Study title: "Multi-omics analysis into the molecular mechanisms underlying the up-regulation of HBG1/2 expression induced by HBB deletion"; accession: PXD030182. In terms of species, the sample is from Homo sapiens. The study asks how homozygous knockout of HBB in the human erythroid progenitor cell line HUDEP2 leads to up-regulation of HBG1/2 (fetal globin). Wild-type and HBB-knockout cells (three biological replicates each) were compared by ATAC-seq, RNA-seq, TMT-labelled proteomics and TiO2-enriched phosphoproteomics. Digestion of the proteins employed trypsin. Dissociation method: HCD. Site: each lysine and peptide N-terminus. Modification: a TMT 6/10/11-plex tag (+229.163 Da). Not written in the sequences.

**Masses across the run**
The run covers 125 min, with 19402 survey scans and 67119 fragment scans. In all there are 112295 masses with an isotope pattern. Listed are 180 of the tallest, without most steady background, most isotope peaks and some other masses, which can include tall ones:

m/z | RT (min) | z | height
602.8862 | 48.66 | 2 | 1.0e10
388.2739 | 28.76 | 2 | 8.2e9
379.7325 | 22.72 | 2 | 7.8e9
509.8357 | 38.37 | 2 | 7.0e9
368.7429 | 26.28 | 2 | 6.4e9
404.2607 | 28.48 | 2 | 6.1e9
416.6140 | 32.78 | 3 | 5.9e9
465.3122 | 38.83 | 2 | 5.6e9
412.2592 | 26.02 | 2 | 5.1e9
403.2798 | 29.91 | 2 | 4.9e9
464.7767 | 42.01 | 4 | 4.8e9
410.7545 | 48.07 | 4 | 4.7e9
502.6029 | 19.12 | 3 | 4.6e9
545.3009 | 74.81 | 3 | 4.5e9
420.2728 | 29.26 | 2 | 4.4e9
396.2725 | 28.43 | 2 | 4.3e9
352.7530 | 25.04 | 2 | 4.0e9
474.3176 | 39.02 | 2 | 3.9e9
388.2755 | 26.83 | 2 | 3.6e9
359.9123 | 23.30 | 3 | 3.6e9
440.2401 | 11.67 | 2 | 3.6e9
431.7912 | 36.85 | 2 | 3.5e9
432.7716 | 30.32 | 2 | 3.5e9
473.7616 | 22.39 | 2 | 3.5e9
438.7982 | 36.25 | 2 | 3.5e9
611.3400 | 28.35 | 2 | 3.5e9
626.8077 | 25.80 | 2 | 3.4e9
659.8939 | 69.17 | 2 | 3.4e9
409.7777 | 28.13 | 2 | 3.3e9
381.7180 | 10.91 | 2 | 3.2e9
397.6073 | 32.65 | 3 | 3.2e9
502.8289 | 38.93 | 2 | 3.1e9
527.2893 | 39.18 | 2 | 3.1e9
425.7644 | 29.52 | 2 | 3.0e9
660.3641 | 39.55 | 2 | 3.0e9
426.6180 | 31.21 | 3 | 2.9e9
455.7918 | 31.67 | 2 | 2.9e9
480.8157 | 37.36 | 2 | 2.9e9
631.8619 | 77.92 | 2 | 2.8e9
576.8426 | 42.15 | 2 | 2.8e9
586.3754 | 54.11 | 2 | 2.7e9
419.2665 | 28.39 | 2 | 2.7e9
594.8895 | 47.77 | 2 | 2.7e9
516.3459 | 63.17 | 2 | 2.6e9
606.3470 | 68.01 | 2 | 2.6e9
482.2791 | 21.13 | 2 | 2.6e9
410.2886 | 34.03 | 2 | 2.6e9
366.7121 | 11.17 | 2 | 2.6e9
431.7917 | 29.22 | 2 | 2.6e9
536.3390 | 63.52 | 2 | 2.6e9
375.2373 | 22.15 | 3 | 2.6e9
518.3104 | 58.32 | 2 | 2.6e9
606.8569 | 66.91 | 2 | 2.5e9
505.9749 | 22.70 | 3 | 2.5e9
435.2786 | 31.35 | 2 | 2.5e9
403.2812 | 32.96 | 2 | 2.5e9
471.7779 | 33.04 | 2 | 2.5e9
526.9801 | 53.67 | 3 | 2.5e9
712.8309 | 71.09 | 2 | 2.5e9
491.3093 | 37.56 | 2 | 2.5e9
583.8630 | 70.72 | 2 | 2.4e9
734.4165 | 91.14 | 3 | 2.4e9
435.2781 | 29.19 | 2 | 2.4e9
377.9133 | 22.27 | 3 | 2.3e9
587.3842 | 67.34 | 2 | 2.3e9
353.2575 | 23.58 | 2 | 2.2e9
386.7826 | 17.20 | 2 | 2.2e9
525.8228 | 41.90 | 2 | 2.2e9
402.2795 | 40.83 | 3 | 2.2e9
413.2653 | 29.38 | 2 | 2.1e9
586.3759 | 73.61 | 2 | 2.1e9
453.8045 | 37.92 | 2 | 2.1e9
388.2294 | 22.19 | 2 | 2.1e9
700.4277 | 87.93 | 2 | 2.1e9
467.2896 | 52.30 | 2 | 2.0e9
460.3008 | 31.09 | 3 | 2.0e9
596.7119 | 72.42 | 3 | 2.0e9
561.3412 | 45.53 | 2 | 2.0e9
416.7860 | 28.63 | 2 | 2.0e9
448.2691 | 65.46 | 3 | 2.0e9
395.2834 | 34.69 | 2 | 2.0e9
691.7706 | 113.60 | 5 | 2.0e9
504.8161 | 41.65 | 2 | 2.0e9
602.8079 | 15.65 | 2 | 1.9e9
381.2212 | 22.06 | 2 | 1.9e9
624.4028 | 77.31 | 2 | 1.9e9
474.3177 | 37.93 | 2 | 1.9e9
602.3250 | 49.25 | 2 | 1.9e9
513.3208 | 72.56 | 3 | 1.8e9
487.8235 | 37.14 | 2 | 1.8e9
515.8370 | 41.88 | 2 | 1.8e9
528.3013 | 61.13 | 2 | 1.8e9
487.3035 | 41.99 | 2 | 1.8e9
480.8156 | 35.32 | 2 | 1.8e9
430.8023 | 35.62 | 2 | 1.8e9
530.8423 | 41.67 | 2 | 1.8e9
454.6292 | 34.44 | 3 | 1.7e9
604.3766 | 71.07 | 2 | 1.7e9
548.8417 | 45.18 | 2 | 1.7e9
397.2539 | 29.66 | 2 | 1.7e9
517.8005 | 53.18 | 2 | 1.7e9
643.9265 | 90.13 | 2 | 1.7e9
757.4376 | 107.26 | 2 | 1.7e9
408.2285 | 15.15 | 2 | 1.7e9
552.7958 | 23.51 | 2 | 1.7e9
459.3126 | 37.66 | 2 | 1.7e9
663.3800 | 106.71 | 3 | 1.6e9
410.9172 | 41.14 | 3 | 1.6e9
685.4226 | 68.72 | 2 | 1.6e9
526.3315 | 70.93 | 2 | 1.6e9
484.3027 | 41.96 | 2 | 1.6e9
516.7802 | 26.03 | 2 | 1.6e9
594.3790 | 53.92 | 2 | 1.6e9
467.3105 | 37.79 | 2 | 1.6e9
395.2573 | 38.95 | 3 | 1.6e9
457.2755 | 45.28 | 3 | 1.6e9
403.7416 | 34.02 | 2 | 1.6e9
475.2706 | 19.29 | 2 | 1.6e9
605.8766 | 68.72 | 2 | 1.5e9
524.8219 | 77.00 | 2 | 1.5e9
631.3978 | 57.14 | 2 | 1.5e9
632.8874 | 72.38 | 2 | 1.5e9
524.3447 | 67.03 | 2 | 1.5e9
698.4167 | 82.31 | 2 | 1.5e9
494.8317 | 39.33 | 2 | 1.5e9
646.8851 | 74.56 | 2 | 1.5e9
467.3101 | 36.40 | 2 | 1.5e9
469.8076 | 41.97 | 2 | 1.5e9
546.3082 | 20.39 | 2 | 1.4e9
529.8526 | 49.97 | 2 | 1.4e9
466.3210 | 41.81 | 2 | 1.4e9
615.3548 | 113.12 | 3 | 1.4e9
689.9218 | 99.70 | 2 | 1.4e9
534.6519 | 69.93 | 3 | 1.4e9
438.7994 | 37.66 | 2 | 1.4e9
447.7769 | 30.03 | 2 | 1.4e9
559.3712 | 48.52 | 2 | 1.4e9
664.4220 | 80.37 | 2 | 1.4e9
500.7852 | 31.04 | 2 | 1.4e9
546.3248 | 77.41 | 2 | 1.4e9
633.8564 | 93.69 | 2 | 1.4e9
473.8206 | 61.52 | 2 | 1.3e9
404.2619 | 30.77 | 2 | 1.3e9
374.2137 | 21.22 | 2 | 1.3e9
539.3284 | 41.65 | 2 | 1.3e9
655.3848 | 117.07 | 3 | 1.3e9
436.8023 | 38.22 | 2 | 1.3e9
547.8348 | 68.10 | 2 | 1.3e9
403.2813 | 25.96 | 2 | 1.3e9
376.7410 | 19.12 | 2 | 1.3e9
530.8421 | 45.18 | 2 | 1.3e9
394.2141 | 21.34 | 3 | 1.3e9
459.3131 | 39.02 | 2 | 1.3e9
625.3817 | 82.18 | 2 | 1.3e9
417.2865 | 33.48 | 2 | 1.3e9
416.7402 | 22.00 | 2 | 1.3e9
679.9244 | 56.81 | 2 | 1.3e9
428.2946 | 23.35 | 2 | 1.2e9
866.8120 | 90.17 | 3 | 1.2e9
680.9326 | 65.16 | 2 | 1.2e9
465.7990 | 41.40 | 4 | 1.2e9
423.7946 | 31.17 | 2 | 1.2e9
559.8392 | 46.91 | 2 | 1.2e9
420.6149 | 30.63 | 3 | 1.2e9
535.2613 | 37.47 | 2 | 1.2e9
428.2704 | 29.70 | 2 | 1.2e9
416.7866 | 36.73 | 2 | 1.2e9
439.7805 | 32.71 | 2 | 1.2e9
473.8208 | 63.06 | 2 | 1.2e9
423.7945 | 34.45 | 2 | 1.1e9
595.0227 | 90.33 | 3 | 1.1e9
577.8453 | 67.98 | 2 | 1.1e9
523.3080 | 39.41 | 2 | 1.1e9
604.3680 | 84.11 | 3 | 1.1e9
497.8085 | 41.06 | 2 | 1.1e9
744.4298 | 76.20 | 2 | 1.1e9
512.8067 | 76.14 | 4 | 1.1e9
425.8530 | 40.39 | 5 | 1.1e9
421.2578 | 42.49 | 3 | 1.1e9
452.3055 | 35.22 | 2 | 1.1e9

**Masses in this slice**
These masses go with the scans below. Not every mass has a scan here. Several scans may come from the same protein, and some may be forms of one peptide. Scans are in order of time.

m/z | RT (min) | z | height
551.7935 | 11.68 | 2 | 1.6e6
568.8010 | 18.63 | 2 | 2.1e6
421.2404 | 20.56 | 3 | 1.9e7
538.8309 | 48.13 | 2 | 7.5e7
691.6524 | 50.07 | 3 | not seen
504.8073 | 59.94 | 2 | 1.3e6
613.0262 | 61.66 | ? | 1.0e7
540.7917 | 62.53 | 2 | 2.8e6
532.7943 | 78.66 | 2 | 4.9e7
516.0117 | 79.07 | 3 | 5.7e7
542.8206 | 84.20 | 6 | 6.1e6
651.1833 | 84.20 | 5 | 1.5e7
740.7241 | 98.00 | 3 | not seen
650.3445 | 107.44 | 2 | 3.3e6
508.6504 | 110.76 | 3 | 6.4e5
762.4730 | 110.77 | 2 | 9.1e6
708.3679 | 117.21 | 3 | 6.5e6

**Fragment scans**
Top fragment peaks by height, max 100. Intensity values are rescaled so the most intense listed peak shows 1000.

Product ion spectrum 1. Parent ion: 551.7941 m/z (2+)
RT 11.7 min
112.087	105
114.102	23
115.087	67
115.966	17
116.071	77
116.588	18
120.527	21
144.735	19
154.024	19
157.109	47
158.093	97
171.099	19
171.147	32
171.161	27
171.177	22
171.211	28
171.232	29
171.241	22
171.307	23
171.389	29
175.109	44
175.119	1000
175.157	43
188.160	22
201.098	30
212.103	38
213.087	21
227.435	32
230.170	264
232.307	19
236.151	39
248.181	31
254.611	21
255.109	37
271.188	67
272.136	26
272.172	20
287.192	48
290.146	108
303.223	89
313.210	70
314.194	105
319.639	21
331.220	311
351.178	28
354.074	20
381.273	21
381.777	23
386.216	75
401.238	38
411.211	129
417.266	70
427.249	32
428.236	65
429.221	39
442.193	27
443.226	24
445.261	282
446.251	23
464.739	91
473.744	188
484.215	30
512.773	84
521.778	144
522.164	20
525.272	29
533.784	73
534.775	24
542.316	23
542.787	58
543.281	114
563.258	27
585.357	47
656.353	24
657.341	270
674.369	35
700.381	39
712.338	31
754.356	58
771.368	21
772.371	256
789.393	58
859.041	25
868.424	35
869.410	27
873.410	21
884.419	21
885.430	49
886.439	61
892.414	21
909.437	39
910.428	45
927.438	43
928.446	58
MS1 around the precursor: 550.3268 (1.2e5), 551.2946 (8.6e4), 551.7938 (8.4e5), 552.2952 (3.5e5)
Matched peaks: y1 = 175.12, b1 = 331.22, b2 = 445.26, b4 = 657.34, whole tag = 230.17, b5 = 772.37, precursor-NH3 2+ = 543.28, imm(R-NH3) = 112.09, y2-NH3 = 314.19, y1-NH3 = 158.09, b6 2+ = 464.74, a1 = 303.22, y2-H2O = 313.21, a2 = 417.27, b2-NH3 = 428.24, precursor-H2O 2+ = 542.79, b5-H2O = 754.36, y1-H2O = 157.11, y3-NH3 = 429.22, int. NP = 212.10, b2-H2O = 427.25, int. PDDR = 484.22, y4-H2O 2+ = 272.14, y3 = 446.25, b3 = 542.32, int. PD = 213.09
Peptide matches: {"TNPDDRR": "90%"}

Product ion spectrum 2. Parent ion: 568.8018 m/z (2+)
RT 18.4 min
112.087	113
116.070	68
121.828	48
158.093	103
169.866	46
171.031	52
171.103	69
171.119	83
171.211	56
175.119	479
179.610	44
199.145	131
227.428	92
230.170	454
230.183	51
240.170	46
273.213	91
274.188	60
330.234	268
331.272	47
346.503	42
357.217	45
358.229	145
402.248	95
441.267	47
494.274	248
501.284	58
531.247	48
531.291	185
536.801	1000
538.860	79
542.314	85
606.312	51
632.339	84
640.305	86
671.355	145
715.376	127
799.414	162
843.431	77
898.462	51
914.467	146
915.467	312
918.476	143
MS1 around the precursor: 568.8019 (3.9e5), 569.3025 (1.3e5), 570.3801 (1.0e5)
Matched peaks: precursor-CH4SO 2+ = 536.80, y1 = 175.12, whole tag = 230.17, a1 = 330.23, y4 = 531.29, b5-CH4SO = 799.41, b1 = 358.23, b4-CH4SO = 671.36, y6-CH4SO = 715.38, imm(R-NH3) = 112.09, y1-NH3 = 158.09, y3 = 402.25, b3-CH4SO = 542.31, y5 = 632.34, y2 = 274.19, b3 = 606.31, b2-CH4SO = 441.27
Peptide matches: {"QM[Oxidation]TEQVR": "99%"}

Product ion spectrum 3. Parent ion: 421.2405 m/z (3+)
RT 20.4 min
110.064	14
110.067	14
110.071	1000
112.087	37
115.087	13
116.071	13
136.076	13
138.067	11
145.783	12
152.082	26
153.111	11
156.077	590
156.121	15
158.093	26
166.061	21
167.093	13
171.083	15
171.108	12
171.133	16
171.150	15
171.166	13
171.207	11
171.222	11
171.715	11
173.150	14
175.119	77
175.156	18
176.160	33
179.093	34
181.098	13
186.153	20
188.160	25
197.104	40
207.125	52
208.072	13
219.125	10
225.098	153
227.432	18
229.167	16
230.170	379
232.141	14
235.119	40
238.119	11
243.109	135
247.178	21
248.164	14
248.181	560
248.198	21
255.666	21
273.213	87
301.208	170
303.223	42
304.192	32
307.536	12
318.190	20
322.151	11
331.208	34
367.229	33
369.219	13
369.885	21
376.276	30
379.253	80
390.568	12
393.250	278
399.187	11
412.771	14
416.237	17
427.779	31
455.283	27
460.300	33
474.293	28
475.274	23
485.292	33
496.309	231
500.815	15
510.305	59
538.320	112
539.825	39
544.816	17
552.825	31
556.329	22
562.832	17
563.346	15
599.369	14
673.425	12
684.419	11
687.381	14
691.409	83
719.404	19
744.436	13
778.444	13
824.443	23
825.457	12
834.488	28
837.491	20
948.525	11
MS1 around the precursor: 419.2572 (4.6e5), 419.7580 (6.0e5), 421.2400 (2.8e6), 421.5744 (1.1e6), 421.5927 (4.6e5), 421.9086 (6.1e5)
Matched peaks: nothing assigned
Peptide matches: not identified

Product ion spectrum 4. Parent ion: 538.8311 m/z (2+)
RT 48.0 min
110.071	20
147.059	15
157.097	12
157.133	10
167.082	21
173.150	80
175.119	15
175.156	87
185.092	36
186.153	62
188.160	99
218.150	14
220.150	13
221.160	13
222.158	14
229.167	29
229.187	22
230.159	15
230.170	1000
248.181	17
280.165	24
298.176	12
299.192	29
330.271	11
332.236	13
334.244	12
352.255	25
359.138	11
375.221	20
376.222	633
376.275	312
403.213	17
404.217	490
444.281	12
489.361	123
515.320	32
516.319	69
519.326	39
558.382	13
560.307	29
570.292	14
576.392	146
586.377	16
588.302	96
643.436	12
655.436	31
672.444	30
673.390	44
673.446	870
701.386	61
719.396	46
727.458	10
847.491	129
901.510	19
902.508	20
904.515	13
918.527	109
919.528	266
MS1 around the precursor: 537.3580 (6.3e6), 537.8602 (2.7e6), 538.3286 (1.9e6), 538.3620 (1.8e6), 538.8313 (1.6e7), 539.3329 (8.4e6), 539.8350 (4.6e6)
Matched peaks: nothing assigned
Peptide matches: none found

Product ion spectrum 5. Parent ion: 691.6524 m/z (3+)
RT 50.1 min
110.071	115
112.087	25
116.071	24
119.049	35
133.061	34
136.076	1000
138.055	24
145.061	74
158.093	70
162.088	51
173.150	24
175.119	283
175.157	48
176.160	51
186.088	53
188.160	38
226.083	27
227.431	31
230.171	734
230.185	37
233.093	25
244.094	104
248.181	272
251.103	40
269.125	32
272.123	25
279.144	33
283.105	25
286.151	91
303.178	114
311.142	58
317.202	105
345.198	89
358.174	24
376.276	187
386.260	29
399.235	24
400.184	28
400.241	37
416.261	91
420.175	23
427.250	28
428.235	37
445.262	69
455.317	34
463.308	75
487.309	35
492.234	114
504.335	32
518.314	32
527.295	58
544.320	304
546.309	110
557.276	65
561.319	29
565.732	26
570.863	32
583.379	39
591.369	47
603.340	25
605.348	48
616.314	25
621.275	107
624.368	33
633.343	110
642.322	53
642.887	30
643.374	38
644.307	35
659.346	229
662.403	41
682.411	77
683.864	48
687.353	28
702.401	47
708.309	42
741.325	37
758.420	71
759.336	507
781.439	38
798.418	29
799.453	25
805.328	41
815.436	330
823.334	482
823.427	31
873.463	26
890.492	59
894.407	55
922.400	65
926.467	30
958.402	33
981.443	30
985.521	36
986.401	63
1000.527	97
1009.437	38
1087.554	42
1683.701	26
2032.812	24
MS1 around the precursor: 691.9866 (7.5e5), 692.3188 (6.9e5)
Matched peaks: imm(Y) = 136.08, whole tag = 230.17, b5-CH4SO = 759.34, b5 = 823.33, y7 = 815.44, y4 = 544.32, y1 = 175.12, y5 = 659.35, y2 = 303.18, b2 = 492.23, b3 = 621.28, a1 = 317.20, int. DQ = 244.09, y9 = 1000.53, y3 = 416.26, y2-NH3 = 286.15, b1 = 345.20, int. SG = 145.06, y6 = 758.42, y1-NH3 = 158.09, b6-CH4SO = 922.40, b3-CH4SO = 557.28, b6 = 986.40, y4-NH3 = 527.30, y5-NH3 = 642.32, int. GQ = 186.09, b4 = 708.31, y10 = 1087.55, b5-H2O = 805.33, int. YS = 251.10, b7-CH4SO = 1009.44, b2-CH4SO = 428.24, b4-CH4SO = 644.31, a6 = 958.40, y8-NH3 = 926.47, y7-NH3 = 798.42, int. QGVD = 400.18, int. YS-H2O = 233.09, imm(R-NH3) = 112.09, int. GVD = 272.12, y3-NH3 = 399.24
Peptide matches: {"DM[Oxidation]ESDYSGQGVDQLQR": "99%"}

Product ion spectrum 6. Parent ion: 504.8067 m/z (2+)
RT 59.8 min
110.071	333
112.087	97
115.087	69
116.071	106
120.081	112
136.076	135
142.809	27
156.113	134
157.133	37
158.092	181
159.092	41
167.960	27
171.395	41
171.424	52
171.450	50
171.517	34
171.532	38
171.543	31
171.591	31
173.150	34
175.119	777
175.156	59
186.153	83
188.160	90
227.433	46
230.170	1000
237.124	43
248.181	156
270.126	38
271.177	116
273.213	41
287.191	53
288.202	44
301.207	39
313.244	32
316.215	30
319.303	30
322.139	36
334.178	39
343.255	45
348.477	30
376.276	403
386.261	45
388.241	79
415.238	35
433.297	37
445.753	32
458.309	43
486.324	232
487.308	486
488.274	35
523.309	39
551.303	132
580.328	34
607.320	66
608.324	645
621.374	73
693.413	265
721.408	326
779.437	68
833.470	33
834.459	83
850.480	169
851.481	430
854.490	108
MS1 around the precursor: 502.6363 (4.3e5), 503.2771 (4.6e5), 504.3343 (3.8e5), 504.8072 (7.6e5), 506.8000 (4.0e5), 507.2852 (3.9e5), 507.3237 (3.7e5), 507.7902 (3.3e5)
Matched peaks: whole tag = 230.17, y1 = 175.12, b4 = 608.32, b5 = 721.41, a5 = 693.41, y1-NH3 = 158.09, imm(Y) = 136.08, b3 = 551.30, y2-NH3 = 271.18, imm(R-NH3) = 112.09, b2 = 388.24, y5 = 621.37, b1 = 287.19, y2 = 288.20, y4 = 458.31, a3 = 523.31, int. YGL = 334.18, int. TYG = 322.14, a4 = 580.33
Peptide matches: {"GTYGLLR": "98%"}

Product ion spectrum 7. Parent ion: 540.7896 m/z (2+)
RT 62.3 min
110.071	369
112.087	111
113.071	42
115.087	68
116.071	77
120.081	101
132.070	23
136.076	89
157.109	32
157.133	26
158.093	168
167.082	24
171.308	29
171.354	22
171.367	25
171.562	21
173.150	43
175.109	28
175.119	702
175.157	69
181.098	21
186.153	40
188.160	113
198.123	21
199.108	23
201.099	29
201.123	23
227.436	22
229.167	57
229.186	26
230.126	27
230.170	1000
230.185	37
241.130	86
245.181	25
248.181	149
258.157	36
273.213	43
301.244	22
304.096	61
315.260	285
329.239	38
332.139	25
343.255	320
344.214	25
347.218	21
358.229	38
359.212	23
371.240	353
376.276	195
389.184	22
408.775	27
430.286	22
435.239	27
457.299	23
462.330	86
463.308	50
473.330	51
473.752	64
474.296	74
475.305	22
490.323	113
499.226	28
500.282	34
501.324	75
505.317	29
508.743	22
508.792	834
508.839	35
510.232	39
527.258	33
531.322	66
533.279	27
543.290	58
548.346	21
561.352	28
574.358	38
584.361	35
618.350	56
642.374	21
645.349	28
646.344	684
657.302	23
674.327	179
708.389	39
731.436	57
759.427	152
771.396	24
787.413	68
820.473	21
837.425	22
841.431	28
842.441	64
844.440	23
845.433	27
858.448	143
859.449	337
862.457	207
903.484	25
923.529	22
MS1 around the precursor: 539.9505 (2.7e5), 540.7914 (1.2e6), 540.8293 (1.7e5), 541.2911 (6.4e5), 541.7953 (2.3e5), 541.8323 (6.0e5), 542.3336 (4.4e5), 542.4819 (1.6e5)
Matched peaks: whole tag = 230.17, precursor-CH4SO 2+ = 508.79, y1 = 175.12, b4 = 646.34, y3-CH4SO = 371.24, b1 = 343.26, a1 = 315.26, y6-CH4SO = 674.33, y1-NH3 = 158.09, b5 = 759.43, imm(R-NH3) = 112.09, b2 = 474.30, b3 = 531.32, int. MGD = 304.10, y5-CH4SO = 543.29, a5 = 731.44, a4 = 618.35, y2-CH4SO = 258.16, y1-H2O = 157.11, y3 = 435.24
Peptide matches: {"IMGDLM[Oxidation]R": "95%"}

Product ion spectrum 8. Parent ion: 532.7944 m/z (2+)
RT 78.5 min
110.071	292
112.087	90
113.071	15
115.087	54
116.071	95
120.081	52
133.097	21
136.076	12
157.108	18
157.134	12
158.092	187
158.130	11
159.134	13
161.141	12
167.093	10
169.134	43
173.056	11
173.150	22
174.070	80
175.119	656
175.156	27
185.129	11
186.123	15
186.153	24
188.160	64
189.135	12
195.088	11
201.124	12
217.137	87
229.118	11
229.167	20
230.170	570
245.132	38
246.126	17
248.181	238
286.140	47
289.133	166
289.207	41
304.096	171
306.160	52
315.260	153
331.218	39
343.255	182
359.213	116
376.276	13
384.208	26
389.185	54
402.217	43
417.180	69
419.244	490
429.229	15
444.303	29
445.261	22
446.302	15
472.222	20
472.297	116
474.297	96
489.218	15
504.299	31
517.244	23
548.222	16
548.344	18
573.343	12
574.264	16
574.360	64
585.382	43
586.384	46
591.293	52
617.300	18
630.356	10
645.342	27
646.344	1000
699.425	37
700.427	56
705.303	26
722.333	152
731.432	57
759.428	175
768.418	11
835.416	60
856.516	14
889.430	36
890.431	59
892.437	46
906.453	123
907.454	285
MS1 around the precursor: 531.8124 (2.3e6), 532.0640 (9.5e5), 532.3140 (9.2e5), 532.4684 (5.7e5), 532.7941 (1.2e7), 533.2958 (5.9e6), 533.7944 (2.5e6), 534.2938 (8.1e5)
Against scan 7, this peptide measures about 15.99 Da lighter. Recurring here: scan 7's b1, b2, b4, b5 and y1. Moved by the same mass: scan 7's y3 to 419.24.
Matched peaks: b4 = 646.34, y1 = 175.12, whole tag = 230.17, y3 = 419.24, y1-NH3 = 158.09, b1 = 343.26, b5 = 759.43, int. MGD = 304.10, y2-NH3 = 289.13, a1 = 315.26, y6 = 722.33, b2 = 474.30, imm(R-NH3) = 112.09, int. LM-CO = 217.14, int. MGDL = 417.18, a5 = 731.43, y5 = 591.29, y2 = 306.16, int. GDL = 286.14, y3-NH3 = 402.22, int. LM = 245.13, y6-NH3 = 705.30, y4-NH3 = 517.24, y1-H2O = 157.11, y5-NH3 = 574.26, a2 = 446.30, int. DL-CO = 201.12, int. GD = 173.06, int. DL = 229.12
Peptide matches: {"IMGDLMR": "95%"}

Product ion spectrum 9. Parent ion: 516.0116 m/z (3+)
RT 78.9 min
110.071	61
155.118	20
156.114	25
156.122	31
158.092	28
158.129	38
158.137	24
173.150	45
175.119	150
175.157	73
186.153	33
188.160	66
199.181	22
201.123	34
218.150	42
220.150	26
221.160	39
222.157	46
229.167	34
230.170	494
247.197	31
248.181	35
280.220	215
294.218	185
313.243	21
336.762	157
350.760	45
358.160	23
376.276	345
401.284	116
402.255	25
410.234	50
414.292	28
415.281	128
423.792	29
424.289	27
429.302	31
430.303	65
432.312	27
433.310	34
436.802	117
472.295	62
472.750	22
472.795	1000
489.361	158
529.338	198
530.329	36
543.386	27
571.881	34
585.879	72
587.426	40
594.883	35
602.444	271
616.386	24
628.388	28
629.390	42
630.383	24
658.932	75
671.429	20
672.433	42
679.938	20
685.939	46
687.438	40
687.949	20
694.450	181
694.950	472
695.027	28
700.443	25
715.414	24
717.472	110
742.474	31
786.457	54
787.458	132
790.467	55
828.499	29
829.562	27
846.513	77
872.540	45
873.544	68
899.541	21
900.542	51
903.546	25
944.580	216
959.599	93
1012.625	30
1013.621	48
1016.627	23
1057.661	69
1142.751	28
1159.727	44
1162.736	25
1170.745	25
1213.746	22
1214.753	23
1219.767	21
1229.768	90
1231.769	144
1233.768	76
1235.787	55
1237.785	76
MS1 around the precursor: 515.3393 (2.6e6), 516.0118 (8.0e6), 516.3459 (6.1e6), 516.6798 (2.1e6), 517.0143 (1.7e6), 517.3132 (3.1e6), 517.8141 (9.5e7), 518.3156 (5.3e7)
Matched peaks: b4 2+ = 472.80, whole tag = 230.17, y1 = 376.28, y3 = 602.44, b4 = 944.58, b5 2+ = 529.34, b1 2+ = 294.22, y2 = 489.36, b3 2+ = 415.28, y4 = 717.47, y6 = 959.60, y5 = 846.51, b6 2+ = 585.88, b5 = 1057.66, b2 2+ = 350.76, b1 = 587.43, y5-H2O = 828.50, a6 = 1142.75, b3 = 829.56, b6 = 1170.75, y4-NH3 = 700.44, int. IED = 358.16
Peptide matches: {"KIEDLIK": "99%"}

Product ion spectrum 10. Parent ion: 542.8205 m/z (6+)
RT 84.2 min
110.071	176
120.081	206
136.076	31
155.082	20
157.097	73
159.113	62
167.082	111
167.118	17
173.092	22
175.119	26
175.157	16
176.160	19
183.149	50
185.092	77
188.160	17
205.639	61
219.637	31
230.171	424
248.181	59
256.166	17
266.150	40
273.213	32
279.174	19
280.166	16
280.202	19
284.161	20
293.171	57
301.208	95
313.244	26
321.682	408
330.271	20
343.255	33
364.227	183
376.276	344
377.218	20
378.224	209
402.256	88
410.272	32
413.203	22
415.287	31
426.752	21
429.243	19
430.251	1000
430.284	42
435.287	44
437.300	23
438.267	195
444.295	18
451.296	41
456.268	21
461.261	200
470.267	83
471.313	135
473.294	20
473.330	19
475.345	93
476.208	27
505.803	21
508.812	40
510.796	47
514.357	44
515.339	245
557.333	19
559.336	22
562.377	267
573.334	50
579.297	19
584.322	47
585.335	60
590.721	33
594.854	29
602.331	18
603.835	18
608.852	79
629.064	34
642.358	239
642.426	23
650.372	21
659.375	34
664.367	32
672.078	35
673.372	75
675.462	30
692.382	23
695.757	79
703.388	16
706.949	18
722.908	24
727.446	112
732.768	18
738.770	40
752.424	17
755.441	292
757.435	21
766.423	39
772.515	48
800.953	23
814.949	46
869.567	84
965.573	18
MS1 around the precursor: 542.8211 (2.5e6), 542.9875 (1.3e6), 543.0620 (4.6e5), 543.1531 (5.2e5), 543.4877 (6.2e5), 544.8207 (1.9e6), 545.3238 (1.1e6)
Matched peaks: whole tag = 230.17, b4 2+ = 321.68, y1 = 376.28, b5 = 755.44, y3 = 562.38, b4 = 642.36, b5 2+ = 378.22, imm(F) = 120.08, b7-H2O 2+ = 461.26, b2 = 438.27, imm(H) = 110.07, a5 = 727.45, int. PS-H2O = 167.08, b1 = 301.21, y2 = 475.35, y6 = 869.57, b7 2+ = 470.27, y13 3+ = 695.76, int. PS = 185.09, int. AEDK = 673.37, int. PS-CO = 157.10, b3 = 585.34, b3 2+ = 293.17, y5 = 772.52, b9 2+ = 584.32, b8-H2O 2+ = 510.80, y6 2+ = 435.29, y14 3+ = 738.77, int. PSV-H2O = 266.15, y12 3+ = 672.08, y11 3+ = 629.06, y10 3+ = 590.72, a2 = 410.27, a1 = 273.21, int. GK = 415.29, b2 2+ = 219.64, y4 = 675.46, y8 2+ = 642.43, int. PSVE = 413.20, b6 2+ = 426.75, int. DK = 473.29, int. PSV = 284.16, int. EDK = 602.33, y9 2+ = 706.95
Peptide matches: {"AHFGLPSVEAEDKEGKPPISVK": "99%"}

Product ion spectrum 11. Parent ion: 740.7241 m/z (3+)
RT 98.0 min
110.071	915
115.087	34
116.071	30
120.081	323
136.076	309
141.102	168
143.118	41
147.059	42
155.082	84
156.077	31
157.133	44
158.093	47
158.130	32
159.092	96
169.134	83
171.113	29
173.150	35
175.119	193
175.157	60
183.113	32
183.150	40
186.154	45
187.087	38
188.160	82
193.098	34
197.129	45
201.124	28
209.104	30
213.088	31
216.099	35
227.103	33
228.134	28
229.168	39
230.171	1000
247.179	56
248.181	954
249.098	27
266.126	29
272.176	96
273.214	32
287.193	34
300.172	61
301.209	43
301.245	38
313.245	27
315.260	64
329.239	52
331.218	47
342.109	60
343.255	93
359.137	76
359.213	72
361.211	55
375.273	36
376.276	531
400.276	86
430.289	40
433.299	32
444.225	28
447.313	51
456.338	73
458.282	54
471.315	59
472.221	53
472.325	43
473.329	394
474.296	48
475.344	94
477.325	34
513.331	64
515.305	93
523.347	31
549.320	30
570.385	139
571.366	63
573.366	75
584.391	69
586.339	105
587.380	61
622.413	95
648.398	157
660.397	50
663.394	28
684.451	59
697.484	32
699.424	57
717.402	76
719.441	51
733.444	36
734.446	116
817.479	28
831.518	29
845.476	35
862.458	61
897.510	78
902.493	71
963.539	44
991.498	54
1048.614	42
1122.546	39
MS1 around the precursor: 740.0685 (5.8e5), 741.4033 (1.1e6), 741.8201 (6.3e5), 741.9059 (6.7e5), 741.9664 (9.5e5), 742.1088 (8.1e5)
Matched peaks: whole tag = 230.17, imm(F) = 120.08, y1 = 175.12, b3 = 573.37, b7 = 902.49, y8 = 862.46, b1 = 361.21, y9 = 991.50, b4 = 660.40, b2 = 474.30, y1-NH3 = 158.09, y10 = 1122.55, b6 = 845.48, y5 = 549.32, a6 = 817.48
Peptide matches: {"MLVSGQGPVMENAQGLGFR": "90%"}

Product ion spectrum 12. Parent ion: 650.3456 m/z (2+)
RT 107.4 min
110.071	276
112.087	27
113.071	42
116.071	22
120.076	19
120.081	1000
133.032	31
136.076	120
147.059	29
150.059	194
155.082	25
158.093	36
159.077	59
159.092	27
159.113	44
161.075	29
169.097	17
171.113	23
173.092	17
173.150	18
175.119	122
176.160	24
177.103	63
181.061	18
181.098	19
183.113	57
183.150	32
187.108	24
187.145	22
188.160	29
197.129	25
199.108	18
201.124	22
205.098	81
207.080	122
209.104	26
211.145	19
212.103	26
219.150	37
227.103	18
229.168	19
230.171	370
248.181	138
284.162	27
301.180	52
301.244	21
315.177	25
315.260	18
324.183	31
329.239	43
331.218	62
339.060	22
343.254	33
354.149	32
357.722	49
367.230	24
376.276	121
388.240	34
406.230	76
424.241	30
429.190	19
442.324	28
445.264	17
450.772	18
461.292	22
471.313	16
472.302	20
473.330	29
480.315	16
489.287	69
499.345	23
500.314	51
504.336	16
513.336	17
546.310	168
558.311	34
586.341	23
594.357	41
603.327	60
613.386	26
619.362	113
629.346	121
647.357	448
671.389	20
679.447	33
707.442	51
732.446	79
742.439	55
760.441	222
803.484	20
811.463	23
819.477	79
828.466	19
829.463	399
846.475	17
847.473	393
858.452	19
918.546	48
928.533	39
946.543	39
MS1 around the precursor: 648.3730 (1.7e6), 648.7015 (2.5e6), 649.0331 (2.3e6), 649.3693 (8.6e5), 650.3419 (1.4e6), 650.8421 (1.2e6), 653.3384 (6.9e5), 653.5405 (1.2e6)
Matched peaks: imm(F) = 120.08, b5 = 647.36, b7-H2O = 829.46, b7 = 847.47, whole tag = 230.17, b6 = 760.44, y1 = 150.06, b4 = 546.31, y2 = 207.08, b5-H2O = 629.35, a5 = 619.36, int. FG = 205.10, a7 = 819.48, a6 = 732.45, b3 = 489.29, int. FG-CO = 177.10, b1 = 331.22, int. GT = 159.08, int. LS-H2O = 183.11, a8 = 918.55, int. SV-CO = 159.11, b8 = 946.54, b8-H2O = 928.53, b2 = 388.24, y3 = 354.15, int. SV = 187.11, a3 = 461.29, int. LS = 201.12, int. SV-H2O = 169.10
Peptide matches: {"TGTGTLSVFGM": "99%"}

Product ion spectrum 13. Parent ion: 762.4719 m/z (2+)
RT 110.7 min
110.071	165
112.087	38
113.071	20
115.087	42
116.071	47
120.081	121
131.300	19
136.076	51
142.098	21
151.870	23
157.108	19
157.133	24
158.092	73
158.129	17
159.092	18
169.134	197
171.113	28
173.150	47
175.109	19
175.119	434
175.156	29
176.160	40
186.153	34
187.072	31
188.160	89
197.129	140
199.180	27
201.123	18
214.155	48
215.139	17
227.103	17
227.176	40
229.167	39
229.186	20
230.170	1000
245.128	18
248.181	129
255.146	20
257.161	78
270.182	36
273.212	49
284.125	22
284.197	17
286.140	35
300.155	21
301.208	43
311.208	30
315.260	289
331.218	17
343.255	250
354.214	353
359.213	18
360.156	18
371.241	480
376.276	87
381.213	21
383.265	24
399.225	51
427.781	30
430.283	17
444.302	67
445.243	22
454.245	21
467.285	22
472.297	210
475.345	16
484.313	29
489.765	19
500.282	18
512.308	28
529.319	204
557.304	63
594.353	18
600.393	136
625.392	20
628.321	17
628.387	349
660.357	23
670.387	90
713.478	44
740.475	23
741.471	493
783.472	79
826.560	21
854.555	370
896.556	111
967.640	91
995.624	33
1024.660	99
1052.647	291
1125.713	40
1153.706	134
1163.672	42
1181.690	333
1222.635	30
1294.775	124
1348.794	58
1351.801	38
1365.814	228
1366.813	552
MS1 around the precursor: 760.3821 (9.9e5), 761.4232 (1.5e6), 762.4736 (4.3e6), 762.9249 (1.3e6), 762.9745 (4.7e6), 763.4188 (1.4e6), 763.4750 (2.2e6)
Matched peaks: whole tag = 230.17, b5 = 741.47, y3 = 371.24, y1 = 175.12, b6 = 854.56, y3-NH3 = 354.21, b4 = 628.39, y11 = 1181.69, y10 = 1052.65, a1 = 315.26, b1 = 343.26, b2 = 472.30, b3 = 529.32, int. PV-CO = 169.13, int. PV = 197.13, a4 = 600.39, b9 = 1153.71, y8 = 896.56, b8 = 1024.66, b7 = 967.64, y6 = 670.39, y7 = 783.47, y2-NH3 = 257.16, y1-NH3 = 158.09, a2 = 444.30, y5 = 557.30, int. EGVL = 399.23, a5 = 713.48, y11-H2O = 1163.67, a9 = 1125.71, int. LL = 227.18, imm(R-NH3) = 112.09, int. GVL = 270.18, int. EGV = 286.14, y9 = 995.62, int. EG = 187.07, int. LG = 171.11, int. LL-CO = 199.18, int. GVLL = 383.27, int. GEP = 284.13, int. LGE = 300.16, a6 = 826.56, y1-H2O = 157.11, y4 = 500.28, int. LLG = 284.20, int. EP = 227.10
Peptide matches: {"IEGVLLLGEPVR": "99%"}

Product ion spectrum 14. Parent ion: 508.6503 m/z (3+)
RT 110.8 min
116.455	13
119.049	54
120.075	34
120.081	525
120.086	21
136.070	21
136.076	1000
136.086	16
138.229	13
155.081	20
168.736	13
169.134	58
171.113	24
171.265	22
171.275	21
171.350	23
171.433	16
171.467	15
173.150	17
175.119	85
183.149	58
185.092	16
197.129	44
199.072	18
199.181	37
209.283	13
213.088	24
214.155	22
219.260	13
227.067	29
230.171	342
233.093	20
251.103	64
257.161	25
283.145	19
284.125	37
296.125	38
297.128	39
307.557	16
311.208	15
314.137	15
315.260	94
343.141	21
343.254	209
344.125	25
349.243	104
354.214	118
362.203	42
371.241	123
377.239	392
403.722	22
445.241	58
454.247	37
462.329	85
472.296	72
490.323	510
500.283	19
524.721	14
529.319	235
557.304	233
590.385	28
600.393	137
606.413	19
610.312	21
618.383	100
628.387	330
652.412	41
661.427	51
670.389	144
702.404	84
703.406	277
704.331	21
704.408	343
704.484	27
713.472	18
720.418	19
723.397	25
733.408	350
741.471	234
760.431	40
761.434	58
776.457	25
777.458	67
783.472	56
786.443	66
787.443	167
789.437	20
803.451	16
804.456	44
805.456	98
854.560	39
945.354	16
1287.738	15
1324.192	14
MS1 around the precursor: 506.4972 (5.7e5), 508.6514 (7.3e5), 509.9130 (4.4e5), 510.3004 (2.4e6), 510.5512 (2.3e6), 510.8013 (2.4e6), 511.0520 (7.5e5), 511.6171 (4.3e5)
The same neutral mass as scan 13, in a different charge state and at about the same time. Recurring here: scan 13's b5, b6, y1, y3, y4, y5, y6 and y7.
Matched peaks: whole tag = 230.17, b4 = 628.39, b3 = 529.32, b5 = 741.47, y5 = 557.30, b1 = 343.25, y6 = 670.39, a4 = 600.39, y3 = 371.24, y3-NH3 = 354.21, a1 = 315.26, y1 = 175.12, b2 = 472.30, y7 = 783.47, b6 = 854.56, int. GEP = 284.13, y2-NH3 = 257.16, y4 = 500.28, a5 = 713.47
Peptide matches: {"IEGVLLLGEPVR": "99%"}

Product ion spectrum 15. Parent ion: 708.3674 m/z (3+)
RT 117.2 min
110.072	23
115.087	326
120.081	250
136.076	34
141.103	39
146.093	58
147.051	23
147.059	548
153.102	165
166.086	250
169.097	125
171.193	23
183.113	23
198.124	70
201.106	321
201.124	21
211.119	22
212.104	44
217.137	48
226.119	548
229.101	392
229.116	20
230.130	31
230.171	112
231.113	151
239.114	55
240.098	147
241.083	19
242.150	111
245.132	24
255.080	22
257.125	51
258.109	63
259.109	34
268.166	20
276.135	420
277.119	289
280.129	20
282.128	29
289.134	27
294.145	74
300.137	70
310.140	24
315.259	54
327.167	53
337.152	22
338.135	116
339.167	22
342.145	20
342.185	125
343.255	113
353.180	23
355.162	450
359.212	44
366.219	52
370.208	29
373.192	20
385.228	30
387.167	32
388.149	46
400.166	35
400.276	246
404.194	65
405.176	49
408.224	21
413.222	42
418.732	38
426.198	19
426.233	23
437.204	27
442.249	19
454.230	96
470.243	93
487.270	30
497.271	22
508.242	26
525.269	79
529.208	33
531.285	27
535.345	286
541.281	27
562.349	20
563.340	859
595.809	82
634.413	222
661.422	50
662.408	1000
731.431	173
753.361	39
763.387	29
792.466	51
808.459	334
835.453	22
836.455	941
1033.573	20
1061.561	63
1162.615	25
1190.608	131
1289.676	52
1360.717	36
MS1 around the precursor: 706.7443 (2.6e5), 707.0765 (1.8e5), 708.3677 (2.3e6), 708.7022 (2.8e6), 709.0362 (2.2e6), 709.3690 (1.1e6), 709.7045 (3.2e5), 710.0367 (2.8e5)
Matched peaks: nothing assigned
Peptide matches: no peptide assigned

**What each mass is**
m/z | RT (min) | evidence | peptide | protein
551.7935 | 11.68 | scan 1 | TNPDDRR | TYMS
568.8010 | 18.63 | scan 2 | QM[Oxidation]TEQVR | NUP85
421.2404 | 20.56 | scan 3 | not assigned | -
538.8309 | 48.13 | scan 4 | not assigned | -
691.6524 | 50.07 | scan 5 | DM[Oxidation]ESDYSGQGVDQLQR | TYMS
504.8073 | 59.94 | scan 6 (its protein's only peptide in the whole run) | GTYGLLR | DNMT3A (rests on one peptide)
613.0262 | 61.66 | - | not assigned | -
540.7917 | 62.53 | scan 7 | IMGDLM[Oxidation]R | NUP85
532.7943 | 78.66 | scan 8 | IMGDLMR | NUP85
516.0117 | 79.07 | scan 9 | KIEDLIK | DCTN3
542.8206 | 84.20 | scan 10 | AHFGLPSVEAEDKEGKPPISVK | AP1M1
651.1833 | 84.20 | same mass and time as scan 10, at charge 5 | AHFGLPSVEAEDKEGKPPISVK | AP1M1
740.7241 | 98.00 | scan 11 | MLVSGQGPVMENAQGLGFR | HDHD5
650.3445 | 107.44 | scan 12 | TGTGTLSVFGM | TYMS
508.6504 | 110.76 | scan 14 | IEGVLLLGEPVR | HDHD5
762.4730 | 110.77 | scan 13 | IEGVLLLGEPVR | HDHD5
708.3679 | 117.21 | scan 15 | not assigned | -

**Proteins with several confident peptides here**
- Scans 1, 5 and 12: 3 peptides of Thymidylate synthase (TYMS, P04818). These scans cover residues 51-61, 148-163 and 170-176 of its 313 residues.
- Scans 2, 7 and 8: 2 peptides of Nuclear pore complex protein Nup85 (NUP85, Q9BW27). These scans cover residues 232-238 and 461-467 of its 656 residues.
- Scans 11, 13 and 14: 2 peptides of Haloacid dehalogenase-like hydrolase domain-containing 5 (HDHD5, Q9BXW7). These scans cover residues 134-152 and 189-200 of its 423 residues.